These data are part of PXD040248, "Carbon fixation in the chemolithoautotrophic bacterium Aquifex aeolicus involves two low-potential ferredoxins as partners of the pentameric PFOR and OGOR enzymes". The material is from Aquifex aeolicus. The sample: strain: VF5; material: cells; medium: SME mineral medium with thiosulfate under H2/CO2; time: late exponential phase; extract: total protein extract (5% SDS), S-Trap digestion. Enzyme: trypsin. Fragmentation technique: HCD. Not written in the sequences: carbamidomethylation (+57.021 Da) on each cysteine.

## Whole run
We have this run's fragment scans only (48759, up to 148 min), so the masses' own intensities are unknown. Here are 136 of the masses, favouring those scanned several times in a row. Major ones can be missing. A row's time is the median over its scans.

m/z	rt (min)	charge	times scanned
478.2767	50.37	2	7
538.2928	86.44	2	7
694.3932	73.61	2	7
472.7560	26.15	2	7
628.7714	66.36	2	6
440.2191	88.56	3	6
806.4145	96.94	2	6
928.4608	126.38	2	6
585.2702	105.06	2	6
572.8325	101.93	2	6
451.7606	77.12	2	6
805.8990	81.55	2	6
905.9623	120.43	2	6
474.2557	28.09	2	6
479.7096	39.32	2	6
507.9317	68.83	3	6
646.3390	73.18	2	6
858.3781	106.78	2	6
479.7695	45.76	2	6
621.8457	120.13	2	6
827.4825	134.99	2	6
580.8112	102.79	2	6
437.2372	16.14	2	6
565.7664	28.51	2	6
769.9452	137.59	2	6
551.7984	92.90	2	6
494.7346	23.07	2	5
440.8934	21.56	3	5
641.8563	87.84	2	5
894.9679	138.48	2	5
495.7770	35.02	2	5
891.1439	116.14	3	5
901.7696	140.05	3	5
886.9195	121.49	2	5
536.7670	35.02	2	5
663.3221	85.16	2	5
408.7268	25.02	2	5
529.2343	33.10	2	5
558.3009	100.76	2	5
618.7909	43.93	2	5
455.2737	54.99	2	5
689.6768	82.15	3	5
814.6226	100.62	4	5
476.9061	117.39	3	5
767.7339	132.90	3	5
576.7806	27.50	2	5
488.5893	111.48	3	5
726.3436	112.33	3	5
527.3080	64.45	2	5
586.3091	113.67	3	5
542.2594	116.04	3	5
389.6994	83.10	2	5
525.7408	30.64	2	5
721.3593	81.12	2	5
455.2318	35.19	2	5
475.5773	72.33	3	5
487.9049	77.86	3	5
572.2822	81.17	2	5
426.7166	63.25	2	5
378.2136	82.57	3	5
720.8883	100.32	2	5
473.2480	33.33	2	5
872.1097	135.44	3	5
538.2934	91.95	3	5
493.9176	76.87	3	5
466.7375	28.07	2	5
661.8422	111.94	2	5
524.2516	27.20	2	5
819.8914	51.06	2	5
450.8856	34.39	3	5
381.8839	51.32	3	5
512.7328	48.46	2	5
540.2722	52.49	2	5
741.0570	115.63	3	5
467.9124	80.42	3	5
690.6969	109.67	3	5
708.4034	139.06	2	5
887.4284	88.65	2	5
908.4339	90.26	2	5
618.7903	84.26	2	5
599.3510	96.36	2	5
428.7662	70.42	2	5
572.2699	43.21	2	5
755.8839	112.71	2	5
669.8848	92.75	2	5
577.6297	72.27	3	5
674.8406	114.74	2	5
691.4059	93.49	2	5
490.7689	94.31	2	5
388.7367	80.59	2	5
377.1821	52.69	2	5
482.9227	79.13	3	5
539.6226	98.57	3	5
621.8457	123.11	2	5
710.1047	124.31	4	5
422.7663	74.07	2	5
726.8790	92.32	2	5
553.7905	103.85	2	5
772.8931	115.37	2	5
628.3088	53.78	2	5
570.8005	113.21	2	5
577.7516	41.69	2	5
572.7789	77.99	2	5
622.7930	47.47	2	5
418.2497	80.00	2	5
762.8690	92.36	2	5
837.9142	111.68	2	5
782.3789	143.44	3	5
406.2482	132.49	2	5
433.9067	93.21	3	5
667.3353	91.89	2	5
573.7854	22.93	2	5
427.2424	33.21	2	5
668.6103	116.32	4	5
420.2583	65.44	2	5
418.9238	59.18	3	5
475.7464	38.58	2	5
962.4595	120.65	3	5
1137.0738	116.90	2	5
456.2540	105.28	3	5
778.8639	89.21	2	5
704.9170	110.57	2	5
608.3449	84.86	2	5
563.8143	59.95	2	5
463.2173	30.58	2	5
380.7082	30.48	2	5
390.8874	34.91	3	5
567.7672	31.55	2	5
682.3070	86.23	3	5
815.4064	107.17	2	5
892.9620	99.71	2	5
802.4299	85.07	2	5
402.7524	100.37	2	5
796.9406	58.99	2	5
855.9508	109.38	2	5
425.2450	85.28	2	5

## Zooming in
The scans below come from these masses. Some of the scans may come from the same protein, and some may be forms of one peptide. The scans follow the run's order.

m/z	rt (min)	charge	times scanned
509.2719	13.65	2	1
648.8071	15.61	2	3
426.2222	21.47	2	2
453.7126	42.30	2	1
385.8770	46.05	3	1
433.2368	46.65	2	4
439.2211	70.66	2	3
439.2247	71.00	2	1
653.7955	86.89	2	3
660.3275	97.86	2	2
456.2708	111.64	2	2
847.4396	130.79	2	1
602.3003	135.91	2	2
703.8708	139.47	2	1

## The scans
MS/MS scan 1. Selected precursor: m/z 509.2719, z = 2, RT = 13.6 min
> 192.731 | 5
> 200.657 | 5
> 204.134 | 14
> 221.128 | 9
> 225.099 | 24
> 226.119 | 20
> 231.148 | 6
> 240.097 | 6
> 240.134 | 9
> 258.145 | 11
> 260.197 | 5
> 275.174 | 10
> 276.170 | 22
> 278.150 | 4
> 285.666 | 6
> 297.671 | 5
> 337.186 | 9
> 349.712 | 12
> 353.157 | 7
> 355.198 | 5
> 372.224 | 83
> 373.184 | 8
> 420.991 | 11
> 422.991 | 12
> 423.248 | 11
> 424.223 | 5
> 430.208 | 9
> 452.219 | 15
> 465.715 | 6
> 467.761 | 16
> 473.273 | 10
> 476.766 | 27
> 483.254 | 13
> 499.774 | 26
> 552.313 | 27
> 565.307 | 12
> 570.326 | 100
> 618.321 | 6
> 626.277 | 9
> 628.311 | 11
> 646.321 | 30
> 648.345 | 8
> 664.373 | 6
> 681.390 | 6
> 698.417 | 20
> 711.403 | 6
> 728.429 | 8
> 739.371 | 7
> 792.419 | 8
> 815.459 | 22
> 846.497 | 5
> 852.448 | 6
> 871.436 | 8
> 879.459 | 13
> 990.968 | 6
Peak labels:
275.174: y2
372.224: y3
473.273: y4
570.326: y5
285.666: y5^2
698.417: y6
349.712: y6^2
423.248: y7^2
646.321: b6
871.436: b8
258.145: y2-17
355.198: y3-17
552.313: y5-18
681.390: y6-17
430.208: b4-18
628.311: b6-18
618.321: a6
226.119: PQ internal
276.170: FK internal
424.223: PTPQ internal
First choice: GDFKPTPQK, probability 0.99
Protein: Hydrogenase regulation HoxX (hoxX, O67224)

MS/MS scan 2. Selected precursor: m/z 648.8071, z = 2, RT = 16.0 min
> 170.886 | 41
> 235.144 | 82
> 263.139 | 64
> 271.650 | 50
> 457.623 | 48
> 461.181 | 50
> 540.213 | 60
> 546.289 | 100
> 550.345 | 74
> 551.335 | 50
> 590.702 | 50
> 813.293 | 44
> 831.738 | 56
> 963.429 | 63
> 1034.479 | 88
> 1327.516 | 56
Peak labels:
546.289: y6
963.429: y10
1034.479: y11
263.139: b2
235.144: a2
First choice: VYASDSQPGASSK, probability 0.90
Protein: Hydrogenase regulation HoxX (hoxX, O67224)

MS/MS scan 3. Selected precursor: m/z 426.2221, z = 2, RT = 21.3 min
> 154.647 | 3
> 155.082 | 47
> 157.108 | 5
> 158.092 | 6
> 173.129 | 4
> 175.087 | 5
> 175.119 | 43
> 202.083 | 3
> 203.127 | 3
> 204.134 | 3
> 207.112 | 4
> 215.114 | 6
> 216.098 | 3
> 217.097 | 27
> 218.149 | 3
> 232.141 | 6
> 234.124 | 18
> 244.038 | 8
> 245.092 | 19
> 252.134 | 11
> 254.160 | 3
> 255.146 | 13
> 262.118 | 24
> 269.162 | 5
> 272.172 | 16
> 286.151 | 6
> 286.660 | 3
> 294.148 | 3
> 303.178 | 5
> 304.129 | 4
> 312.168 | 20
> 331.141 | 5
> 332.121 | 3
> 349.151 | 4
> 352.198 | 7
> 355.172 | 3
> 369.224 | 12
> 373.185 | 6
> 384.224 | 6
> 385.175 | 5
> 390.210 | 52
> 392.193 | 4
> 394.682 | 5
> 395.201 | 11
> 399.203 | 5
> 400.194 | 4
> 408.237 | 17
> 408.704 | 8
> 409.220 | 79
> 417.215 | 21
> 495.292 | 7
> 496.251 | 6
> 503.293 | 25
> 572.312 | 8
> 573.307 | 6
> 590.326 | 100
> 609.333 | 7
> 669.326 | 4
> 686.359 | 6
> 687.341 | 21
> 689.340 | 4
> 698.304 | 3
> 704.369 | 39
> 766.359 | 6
Peak labels:
175.119: y1
303.178: y2
390.210: y3
503.293: y4
590.326: y5
704.369: y6
262.118: b2
349.151: b3
157.108: y1-18
158.092: y1-17
286.151: y2-17
373.185: y3-17
572.312: y5-18
286.660: y5-18^2
686.359: y6-18
687.341: y6-17
245.092: b2-17
331.141: b3-18
332.121: b3-17
234.124: a2
417.215: precursor-18^2
202.083: NS internal
216.098: SQ internal
First choice: FNSLSQR, probability 0.99
Protein: Hydrogenase regulation HoxX (hoxX, O67224)

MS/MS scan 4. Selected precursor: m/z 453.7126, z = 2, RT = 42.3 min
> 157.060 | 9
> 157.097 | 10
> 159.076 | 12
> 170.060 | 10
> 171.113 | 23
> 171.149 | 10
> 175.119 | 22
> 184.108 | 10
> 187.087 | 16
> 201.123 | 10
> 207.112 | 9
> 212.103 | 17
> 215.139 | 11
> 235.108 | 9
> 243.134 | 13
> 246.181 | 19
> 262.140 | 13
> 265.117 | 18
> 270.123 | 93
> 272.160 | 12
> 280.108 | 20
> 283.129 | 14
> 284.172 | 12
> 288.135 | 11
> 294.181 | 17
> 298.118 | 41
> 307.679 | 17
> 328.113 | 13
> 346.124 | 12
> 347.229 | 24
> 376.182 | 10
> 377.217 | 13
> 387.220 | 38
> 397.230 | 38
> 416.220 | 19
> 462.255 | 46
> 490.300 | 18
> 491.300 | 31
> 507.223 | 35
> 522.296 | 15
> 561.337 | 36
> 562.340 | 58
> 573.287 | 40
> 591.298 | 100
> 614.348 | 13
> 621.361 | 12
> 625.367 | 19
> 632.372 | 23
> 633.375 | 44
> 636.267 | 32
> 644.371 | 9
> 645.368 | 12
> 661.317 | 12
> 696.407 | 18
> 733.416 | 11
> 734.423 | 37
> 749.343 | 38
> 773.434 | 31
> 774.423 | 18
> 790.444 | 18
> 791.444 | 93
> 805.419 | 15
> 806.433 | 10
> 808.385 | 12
Peak labels:
246.181: y2
347.229: y3
462.255: y4
591.298: y5
573.287: y5-18
298.118: b2-18
288.135: a2
First choice: EWEDTVK, probability 0.80; else none of these, probability 0.20
Protein: Heterodisulfide reductase subunit B (aq_394, O66714), if the peptide is right
Likely also present: IGTAALTTR (2+, m/z 452.27): b2 171.113, y1 175.119, b3 272.160, y3 377.217, y4 490.300, y5 561.337, y6 632.372, y7 733.416, y8 790.444

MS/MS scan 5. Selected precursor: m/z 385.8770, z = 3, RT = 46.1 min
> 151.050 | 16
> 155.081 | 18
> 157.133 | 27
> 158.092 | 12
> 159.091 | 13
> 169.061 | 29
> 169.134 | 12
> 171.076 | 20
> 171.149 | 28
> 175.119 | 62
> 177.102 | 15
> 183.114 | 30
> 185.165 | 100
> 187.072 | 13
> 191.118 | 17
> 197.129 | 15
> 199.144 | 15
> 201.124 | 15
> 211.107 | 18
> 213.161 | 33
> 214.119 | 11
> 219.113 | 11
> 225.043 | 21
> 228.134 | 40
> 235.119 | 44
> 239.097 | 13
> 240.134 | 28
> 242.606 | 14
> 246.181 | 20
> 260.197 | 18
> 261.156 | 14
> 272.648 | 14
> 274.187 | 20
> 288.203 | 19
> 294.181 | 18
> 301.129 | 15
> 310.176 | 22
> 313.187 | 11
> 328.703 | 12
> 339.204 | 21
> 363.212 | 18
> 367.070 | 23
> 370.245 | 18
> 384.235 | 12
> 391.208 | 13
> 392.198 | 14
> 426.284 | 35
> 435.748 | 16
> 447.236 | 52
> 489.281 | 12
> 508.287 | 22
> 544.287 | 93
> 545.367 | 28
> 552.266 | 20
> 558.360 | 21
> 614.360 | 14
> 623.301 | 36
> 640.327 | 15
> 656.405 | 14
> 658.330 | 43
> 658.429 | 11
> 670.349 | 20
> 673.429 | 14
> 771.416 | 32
Peak labels:
310.176: y2
447.236: y3
544.287: y4
272.648: y4^2
658.330: y5
771.416: y6
435.748: y7^2
187.072: b2
169.061: b2-18
First choice: EGVVLNPHYK, probability 0.99
Protein: Hydrogenase regulation HoxX (hoxX, O67224)

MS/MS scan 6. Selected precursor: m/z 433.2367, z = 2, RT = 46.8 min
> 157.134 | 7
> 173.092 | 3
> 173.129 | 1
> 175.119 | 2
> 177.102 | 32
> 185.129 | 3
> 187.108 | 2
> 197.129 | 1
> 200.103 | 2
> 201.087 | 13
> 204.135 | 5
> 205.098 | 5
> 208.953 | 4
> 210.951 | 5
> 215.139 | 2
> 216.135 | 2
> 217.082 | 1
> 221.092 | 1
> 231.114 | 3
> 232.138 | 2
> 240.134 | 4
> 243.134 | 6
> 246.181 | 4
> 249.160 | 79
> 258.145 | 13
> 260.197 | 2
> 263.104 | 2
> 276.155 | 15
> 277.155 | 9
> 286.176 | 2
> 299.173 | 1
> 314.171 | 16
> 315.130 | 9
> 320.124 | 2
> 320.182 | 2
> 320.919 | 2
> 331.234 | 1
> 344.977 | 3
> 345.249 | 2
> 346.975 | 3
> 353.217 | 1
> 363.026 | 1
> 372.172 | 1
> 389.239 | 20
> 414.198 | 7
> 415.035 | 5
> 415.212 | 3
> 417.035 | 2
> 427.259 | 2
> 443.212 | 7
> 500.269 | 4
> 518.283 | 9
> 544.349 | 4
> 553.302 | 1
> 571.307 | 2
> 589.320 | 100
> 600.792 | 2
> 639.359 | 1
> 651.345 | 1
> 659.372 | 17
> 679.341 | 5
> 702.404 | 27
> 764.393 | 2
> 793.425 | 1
Peak labels:
276.155: y2
389.239: y3
518.283: y4
589.320: y5
702.404: y6
277.155: b2
258.145: y2-18
500.269: y4-18
571.307: y5-18
249.160: a2
157.134: IA-28 internal
173.092: AE-28 internal
185.129: IA internal
201.087: AE internal
215.139: EL-28 internal
243.134: EL internal
314.171: IAE internal
443.212: AELE internal
First choice: YIAELEK, probability 0.99
Protein: Heterodisulfide reductase subunit B (aq_394, O66714)

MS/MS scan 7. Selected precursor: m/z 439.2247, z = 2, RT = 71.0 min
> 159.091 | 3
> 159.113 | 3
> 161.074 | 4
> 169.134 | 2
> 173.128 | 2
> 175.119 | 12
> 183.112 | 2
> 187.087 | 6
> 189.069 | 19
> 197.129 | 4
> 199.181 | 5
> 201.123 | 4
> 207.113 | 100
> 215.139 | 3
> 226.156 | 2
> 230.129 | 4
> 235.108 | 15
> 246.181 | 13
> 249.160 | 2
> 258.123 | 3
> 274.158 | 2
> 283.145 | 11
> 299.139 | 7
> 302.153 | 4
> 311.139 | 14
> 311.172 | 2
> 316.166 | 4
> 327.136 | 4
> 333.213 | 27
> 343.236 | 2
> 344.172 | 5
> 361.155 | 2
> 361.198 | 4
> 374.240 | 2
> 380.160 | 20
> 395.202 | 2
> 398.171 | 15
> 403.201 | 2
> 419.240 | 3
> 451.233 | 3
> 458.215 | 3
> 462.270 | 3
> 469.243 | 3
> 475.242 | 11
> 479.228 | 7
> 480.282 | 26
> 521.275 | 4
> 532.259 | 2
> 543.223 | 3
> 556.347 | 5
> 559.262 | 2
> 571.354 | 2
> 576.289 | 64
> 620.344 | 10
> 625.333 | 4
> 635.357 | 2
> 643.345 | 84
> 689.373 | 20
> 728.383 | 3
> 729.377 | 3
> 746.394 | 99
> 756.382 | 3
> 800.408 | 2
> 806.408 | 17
Peak labels:
175.119: y1
361.198: y2
475.242: y3
576.289: y4
689.373: y5
746.394: y6
189.069: b2
302.153: b3
403.201: b4
344.172: y2-17
458.215: y3-17
559.262: y4-17
728.383: y6-18
161.074: a2
274.158: a3
159.091: imm. W
First choice: MGITNWR, probability 0.90
Protein: Heterodisulfide reductase subunit B (aq_394, O66714)

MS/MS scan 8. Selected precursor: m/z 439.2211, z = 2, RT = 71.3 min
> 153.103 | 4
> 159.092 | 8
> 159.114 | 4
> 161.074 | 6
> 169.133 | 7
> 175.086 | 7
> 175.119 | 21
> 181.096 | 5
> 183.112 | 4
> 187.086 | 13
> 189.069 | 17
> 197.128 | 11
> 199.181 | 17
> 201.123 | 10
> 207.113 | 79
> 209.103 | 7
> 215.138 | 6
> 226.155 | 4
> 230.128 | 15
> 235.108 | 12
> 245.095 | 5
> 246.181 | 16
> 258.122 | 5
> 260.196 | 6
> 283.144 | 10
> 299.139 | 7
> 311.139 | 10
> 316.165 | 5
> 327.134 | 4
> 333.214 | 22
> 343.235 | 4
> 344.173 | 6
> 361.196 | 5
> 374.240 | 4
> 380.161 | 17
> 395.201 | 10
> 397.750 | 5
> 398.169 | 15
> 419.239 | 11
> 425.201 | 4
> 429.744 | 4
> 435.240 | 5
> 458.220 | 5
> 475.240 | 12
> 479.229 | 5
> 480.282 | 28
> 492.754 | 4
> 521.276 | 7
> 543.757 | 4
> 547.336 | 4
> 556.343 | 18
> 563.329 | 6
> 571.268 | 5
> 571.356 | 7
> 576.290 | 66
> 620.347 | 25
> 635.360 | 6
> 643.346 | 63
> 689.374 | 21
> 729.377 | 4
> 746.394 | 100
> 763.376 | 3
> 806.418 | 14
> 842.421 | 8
The same precursor as scan 7 and at about the same time. The peaks in common include scan 7's b2, y1, y2, y3, y4, y5 and y6.
Peak labels:
175.119: y1
361.196: y2
475.240: y3
576.290: y4
689.374: y5
746.394: y6
189.069: b2
344.173: y2-17
458.220: y3-17
161.074: a2
159.092: imm. W
First choice: MGITNWR, probability 0.99
Protein: Heterodisulfide reductase subunit B (aq_394, O66714)

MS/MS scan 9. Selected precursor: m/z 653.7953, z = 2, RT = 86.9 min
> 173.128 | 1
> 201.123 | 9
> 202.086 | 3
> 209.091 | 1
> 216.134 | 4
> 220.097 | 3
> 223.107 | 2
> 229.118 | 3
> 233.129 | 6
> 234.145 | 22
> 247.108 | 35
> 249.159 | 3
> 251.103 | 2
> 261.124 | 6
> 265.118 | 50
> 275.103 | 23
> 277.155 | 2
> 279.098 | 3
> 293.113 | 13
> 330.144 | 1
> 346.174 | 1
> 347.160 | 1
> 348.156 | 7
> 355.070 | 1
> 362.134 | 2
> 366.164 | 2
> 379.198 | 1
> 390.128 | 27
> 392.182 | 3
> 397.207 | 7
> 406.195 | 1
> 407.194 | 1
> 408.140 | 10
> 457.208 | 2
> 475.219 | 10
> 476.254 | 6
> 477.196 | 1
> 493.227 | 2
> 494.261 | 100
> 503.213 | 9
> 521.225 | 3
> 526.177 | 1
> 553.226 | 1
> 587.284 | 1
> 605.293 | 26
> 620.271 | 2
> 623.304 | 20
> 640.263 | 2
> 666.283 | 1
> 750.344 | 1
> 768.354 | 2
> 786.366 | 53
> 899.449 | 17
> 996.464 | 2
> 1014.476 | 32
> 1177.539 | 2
Peak labels:
234.145: y2
397.207: y3
494.261: y4
623.304: y5
786.366: y6
899.449: y7
1014.476: y8
1177.539: y9
293.113: b2
408.140: b3
521.225: b4
216.134: y2-18
379.198: y3-18
476.254: y4-18
605.293: y5-18
768.354: y6-18
996.464: y8-18
275.103: b2-18
390.128: b3-18
503.213: b4-18
666.283: b5-18
265.118: a2
493.227: a4
201.123: DL-28 internal
223.107: YS-28 internal
229.118: DL internal
233.129: PY-28 internal
249.159: LY-28 internal
251.103: YS internal
261.124: PY internal
277.155: LY internal
279.098: YD internal
330.144: PYS-18 internal
348.156: PYS internal
392.182: YDL internal
406.195: LYE internal
477.196: EPYS internal
553.226: YEPY internal
First choice: EYDLYEPYSK, probability 0.99
Protein: Heterodisulfide reductase subunit B (aq_394, O66714)

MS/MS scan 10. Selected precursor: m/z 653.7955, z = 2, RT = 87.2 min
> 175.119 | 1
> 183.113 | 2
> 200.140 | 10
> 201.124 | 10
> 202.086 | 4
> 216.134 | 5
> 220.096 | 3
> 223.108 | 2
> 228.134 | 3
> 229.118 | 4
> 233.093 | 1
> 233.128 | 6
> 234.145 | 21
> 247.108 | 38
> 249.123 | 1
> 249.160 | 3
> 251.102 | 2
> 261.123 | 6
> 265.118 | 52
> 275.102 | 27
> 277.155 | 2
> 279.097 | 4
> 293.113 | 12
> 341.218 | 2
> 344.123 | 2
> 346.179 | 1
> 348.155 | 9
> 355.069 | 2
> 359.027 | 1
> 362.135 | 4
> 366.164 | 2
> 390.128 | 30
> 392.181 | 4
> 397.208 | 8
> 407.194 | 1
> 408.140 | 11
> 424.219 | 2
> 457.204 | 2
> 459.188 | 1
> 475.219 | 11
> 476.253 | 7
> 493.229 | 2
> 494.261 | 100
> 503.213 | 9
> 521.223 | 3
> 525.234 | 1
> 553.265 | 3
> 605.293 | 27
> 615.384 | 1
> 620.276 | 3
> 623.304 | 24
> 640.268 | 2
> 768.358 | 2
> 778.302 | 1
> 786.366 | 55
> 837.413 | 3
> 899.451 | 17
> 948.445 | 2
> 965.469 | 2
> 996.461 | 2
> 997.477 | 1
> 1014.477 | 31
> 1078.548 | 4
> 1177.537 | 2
The same precursor as scan 9 and at about the same time. The peaks in common include that scan's y2, y3, y4, y5, y6, y7, y8 and y9.
Peak labels:
234.145: y2
397.208: y3
494.261: y4
623.304: y5
786.366: y6
899.451: y7
1014.477: y8
1177.537: y9
293.113: b2
408.140: b3
521.223: b4
216.134: y2-18
476.253: y4-18
605.293: y5-18
768.358: y6-18
996.461: y8-18
275.102: b2-18
390.128: b3-18
503.213: b4-18
265.118: a2
493.229: a4
201.124: DL-28 internal
223.108: YS-28 internal
229.118: DL internal
233.093: YS-18 internal
233.128: PY-28 internal
249.160: LY-28 internal
251.102: YS internal
261.123: PY internal
277.155: LY internal
279.097: YD internal
348.155: PYS internal
392.181: YDL internal
First choice: EYDLYEPYSK, probability 0.99
Protein: Heterodisulfide reductase subunit B (aq_394, O66714)

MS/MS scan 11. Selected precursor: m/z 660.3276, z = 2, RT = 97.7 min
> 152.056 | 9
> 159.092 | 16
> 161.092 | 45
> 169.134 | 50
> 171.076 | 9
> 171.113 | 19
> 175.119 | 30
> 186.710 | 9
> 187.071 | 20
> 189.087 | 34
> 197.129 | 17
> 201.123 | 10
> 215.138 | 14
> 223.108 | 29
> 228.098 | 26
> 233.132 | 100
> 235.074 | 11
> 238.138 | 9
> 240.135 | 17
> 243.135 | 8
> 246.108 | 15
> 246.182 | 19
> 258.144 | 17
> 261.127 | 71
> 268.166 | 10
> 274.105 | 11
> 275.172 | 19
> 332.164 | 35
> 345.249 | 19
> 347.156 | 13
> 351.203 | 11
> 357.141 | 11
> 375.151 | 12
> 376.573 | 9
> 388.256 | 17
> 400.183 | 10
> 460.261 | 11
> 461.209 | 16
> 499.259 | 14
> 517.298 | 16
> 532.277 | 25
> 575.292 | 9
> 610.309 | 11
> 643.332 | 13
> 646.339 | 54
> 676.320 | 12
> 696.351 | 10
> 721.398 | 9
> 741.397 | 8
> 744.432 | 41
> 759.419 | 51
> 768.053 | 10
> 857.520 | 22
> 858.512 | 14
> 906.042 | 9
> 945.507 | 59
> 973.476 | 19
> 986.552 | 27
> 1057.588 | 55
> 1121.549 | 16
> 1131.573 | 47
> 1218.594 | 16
Peak labels:
275.172: y2
388.256: y3
517.298: y4
646.339: y5
759.419: y6
945.507: y7
1131.573: y9
1218.594: y10
189.087: b2
246.108: b3
375.151: b4
258.144: y2-17
171.076: b2-18
228.098: b3-18
357.141: b4-18
161.092: a2
347.156: a4
274.105: SGE internal
159.092: imm. W
First choice: TSGEWLEEIQK, probability 0.99
Protein: Hydrogenase regulation HoxX (hoxX, O67224)
Likely also present: M[Oxidation]LAELGENVVVK (2+, m/z 659.36): y2 246.182, b2 261.127, b3 332.164, y3 345.249, b4 461.209, y9 986.552, y10 1057.588

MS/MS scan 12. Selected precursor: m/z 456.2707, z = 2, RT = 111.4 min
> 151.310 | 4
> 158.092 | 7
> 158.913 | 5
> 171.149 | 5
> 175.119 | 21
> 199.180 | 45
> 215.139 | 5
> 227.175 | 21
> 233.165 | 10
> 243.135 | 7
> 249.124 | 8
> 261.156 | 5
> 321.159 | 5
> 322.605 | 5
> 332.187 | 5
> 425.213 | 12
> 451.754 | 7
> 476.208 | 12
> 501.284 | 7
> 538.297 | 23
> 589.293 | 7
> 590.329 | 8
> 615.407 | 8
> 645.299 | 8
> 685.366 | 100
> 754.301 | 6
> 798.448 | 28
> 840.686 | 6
Peak labels:
175.119: y1
425.213: y3
538.297: y4
685.366: y5
798.448: y6
227.175: b2
158.092: y1-17
199.180: a2
First choice: ILFLSYR, probability 0.99
Protein: Hydrogenase regulation HoxX (hoxX, O67224)

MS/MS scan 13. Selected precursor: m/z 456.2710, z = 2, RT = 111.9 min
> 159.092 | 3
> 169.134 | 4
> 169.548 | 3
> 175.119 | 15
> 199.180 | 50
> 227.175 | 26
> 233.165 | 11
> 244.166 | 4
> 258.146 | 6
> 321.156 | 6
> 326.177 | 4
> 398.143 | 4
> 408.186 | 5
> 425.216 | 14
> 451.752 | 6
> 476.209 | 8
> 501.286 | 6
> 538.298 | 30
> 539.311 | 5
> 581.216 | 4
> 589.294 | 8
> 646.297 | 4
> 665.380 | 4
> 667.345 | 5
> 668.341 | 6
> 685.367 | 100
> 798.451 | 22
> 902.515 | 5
The same precursor as scan 12. Recurring here: that scan's b2, y1, y3, y4, y5 and y6.
Peak labels:
175.119: y1
425.216: y3
538.298: y4
685.367: y5
798.451: y6
227.175: b2
321.156: y2-17
408.186: y3-17
668.341: y5-17
199.180: a2
First choice: ILFLSYR, probability 0.99
Protein: Hydrogenase regulation HoxX (hoxX, O67224)

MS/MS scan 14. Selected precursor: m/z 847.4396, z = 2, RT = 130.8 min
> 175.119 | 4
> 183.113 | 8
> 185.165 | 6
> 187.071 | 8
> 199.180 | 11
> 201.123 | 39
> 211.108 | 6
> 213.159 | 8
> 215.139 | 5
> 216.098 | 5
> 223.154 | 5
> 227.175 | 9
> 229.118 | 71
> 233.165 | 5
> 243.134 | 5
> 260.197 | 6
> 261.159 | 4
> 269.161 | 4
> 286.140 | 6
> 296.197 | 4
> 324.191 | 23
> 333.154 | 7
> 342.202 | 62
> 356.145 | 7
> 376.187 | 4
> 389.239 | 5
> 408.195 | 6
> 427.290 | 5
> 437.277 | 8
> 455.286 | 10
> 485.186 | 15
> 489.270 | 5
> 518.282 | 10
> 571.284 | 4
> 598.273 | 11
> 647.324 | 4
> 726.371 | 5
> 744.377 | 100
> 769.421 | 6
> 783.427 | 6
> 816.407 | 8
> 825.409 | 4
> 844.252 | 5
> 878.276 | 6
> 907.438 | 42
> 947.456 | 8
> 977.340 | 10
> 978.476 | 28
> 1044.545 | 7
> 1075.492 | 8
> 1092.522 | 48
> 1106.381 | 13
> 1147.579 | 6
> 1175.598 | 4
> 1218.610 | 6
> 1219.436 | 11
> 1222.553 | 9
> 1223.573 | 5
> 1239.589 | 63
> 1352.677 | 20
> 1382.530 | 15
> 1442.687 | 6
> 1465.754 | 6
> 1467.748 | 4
Peak labels:
260.197: y2
389.239: y3
518.282: y4
647.324: y5
744.377: y6
907.438: y7
978.476: y8
1092.522: y9
1239.589: y10
1352.677: y11
1465.754: y12
229.118: b2
342.202: b3
455.286: b4
726.371: y6-18
1075.492: y9-17
1222.553: y10-17
211.108: b2-18
324.191: b3-18
437.277: b4-18
769.421: b7-18
201.123: a2
427.290: a4
185.165: VL-28 internal
199.180: LL-28 internal
213.159: VL internal
215.139: EL-28 internal
227.175: LL internal
233.165: LF-28 internal
243.134: EL internal
261.159: LF internal
333.154: FNA internal
356.145: PEE internal
485.186: PEEE internal
598.273: PEEEL internal
First choice: EVLLFNAYPEEELK, probability 0.99
Protein: Hydrogenase regulation HoxX (hoxX, O67224)

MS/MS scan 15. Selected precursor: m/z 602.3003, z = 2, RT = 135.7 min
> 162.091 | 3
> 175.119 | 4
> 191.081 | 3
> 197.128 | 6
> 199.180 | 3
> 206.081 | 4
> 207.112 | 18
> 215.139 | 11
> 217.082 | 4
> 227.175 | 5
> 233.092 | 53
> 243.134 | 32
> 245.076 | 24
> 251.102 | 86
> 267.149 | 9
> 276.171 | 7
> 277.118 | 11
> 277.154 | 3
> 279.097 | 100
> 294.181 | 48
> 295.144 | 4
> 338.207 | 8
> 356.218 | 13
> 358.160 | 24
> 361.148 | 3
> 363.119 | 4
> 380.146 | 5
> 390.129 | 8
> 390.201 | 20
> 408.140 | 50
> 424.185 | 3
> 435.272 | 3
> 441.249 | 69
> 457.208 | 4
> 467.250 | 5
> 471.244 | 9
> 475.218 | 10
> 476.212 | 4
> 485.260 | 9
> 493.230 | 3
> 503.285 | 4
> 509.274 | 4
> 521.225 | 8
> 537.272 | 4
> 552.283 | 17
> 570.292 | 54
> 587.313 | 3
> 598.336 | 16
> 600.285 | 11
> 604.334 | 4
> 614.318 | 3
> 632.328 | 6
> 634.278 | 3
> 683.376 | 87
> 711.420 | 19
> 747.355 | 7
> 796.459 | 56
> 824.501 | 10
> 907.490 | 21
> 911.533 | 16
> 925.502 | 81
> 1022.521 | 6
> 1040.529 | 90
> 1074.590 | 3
Peak labels:
294.181: y2
441.249: y3
570.292: y4
683.376: y5
796.459: y6
925.502: y7
1040.529: y8
279.097: b2
408.140: b3
521.225: b4
276.171: y2-18
277.154: y2-17
552.283: y4-18
907.490: y7-18
1022.521: y8-18
390.129: b3-18
251.102: a2
380.146: a3
493.230: a4
199.180: LL-28 internal
215.139: EL-28 internal
217.082: DE-28 internal
227.175: LL internal
243.134: EL internal
245.076: DE internal
267.149: FF-28 internal
277.118: EF internal
295.144: FF internal
338.207: ELL-18 internal
356.218: ELL internal
358.160: DEL internal
390.201: LEF internal
424.185: EFF internal
471.244: DELL internal
485.260: ELLE internal
503.285: LLEF internal
537.272: LEFF internal
First choice: YDELLEFFK, probability 0.99
Protein: Heterodisulfide reductase subunit B (aq_394, O66714)

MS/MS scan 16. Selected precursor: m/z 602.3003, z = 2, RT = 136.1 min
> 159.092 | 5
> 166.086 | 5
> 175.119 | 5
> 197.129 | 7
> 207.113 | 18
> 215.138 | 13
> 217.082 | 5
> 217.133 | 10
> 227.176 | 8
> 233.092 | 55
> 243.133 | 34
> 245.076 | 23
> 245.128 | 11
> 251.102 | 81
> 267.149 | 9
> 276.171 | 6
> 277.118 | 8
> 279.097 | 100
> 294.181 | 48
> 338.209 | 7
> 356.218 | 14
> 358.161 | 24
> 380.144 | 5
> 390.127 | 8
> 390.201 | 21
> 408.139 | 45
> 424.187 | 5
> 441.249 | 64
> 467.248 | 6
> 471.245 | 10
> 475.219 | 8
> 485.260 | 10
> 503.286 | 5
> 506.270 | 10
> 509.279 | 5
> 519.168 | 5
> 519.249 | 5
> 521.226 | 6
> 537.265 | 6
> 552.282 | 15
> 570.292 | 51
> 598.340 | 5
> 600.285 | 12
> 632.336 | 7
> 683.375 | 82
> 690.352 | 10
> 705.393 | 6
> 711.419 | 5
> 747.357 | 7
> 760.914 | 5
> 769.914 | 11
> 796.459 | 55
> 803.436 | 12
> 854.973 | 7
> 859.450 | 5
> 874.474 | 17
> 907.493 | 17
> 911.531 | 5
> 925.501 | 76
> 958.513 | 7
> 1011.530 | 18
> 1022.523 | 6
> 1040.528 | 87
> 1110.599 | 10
Same precursor as scan 15 and at about the same time. Shared peaks include scan 15's b4, y2, y3, y4, y5, y6, y7 and y8.
Peak labels:
294.181: y2
441.249: y3
570.292: y4
683.375: y5
796.459: y6
925.501: y7
1040.528: y8
279.097: b2
408.139: b3
521.226: b4
276.171: y2-18
552.282: y4-18
907.493: y7-18
1022.523: y8-18
390.127: b3-18
251.102: a2
380.144: a3
215.138: EL-28 internal
217.082: DE-28 internal
227.176: LL internal
243.133: EL internal
245.076: DE internal
277.118: EF internal
338.209: ELL-18 internal
356.218: ELL internal
358.161: DEL internal
390.201: LEF internal
424.187: EFF internal
471.245: DELL internal
485.260: ELLE internal
503.286: LLEF internal
First choice: YDELLEFFK, probability 0.99
Protein: Heterodisulfide reductase subunit B (aq_394, O66714)

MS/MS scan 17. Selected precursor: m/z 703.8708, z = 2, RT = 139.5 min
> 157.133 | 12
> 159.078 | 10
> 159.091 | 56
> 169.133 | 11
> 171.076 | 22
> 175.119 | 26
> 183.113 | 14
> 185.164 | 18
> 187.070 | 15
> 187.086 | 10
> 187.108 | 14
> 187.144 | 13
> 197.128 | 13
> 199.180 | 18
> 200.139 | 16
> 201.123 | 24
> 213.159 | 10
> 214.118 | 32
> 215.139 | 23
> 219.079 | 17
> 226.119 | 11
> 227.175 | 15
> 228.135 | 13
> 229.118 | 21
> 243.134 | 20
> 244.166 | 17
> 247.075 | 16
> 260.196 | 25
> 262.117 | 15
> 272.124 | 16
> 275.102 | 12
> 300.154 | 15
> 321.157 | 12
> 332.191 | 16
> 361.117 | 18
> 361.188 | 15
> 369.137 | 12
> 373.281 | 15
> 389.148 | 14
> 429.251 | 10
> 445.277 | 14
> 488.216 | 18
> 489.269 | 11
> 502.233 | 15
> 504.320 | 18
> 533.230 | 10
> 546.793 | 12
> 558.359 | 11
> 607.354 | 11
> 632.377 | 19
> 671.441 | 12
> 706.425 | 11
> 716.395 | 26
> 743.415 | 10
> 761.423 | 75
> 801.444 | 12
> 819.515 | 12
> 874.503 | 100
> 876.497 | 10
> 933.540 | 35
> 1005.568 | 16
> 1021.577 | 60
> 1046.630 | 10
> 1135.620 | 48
Peak labels:
260.196: y2
373.281: y3
504.320: y4
632.377: y5
761.423: y6
874.503: y7
1021.577: y8
1135.620: y9
272.124: b3
533.230: b5
743.415: y6-18
429.251: y7-17^2
369.137: b4-17
361.188: VNF internal
389.148: EQM internal
502.233: LEQM internal
First choice: GDVNFLEQMLLK, probability 0.99
Protein: Uncharacterized protein aq_058 (aq_058, O66470)

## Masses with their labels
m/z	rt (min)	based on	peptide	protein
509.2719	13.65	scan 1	GDFKPTPQK	hoxX
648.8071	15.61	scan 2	VYASDSQPGASSK	hoxX
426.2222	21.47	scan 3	FNSLSQR	hoxX
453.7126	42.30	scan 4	EWEDTVK (uncertain)	Heterodisulfide reductase subunit B (O66714), if the peptide is right
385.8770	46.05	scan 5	EGVVLNPHYK	hoxX
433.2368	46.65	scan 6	YIAELEK	Heterodisulfide reductase subunit B (O66714)
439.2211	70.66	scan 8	MGITNWR	Heterodisulfide reductase subunit B (O66714)
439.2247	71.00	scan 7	MGITNWR	Heterodisulfide reductase subunit B (O66714)
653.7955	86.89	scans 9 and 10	EYDLYEPYSK	Heterodisulfide reductase subunit B (O66714)
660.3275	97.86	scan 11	TSGEWLEEIQK	hoxX
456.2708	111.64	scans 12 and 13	ILFLSYR	hoxX
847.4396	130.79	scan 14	EVLLFNAYPEEELK	hoxX
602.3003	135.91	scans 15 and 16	YDELLEFFK	Heterodisulfide reductase subunit B (O66714)
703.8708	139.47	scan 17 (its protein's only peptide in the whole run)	GDVNFLEQMLLK	aq_058 (rests on one peptide)

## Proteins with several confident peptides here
- Scans 1, 2, 3, 5, 11, 12, 13 and 14: 7 peptides of Hydrogenase regulation HoxX (hoxX, O67224). These scans cover residues 3-16, 152-160, 189-201, 206-219, 408-417 and 502-512 of its 562 residues.
- Scans 6, 7, 8, 9, 10, 15 and 16: 4 peptides of Heterodisulfide reductase subunit B (aq_394, O66714). These scans cover residues 109-115, 127-133 and 137-155 of its 175 residues. Scan 4 may belong here too.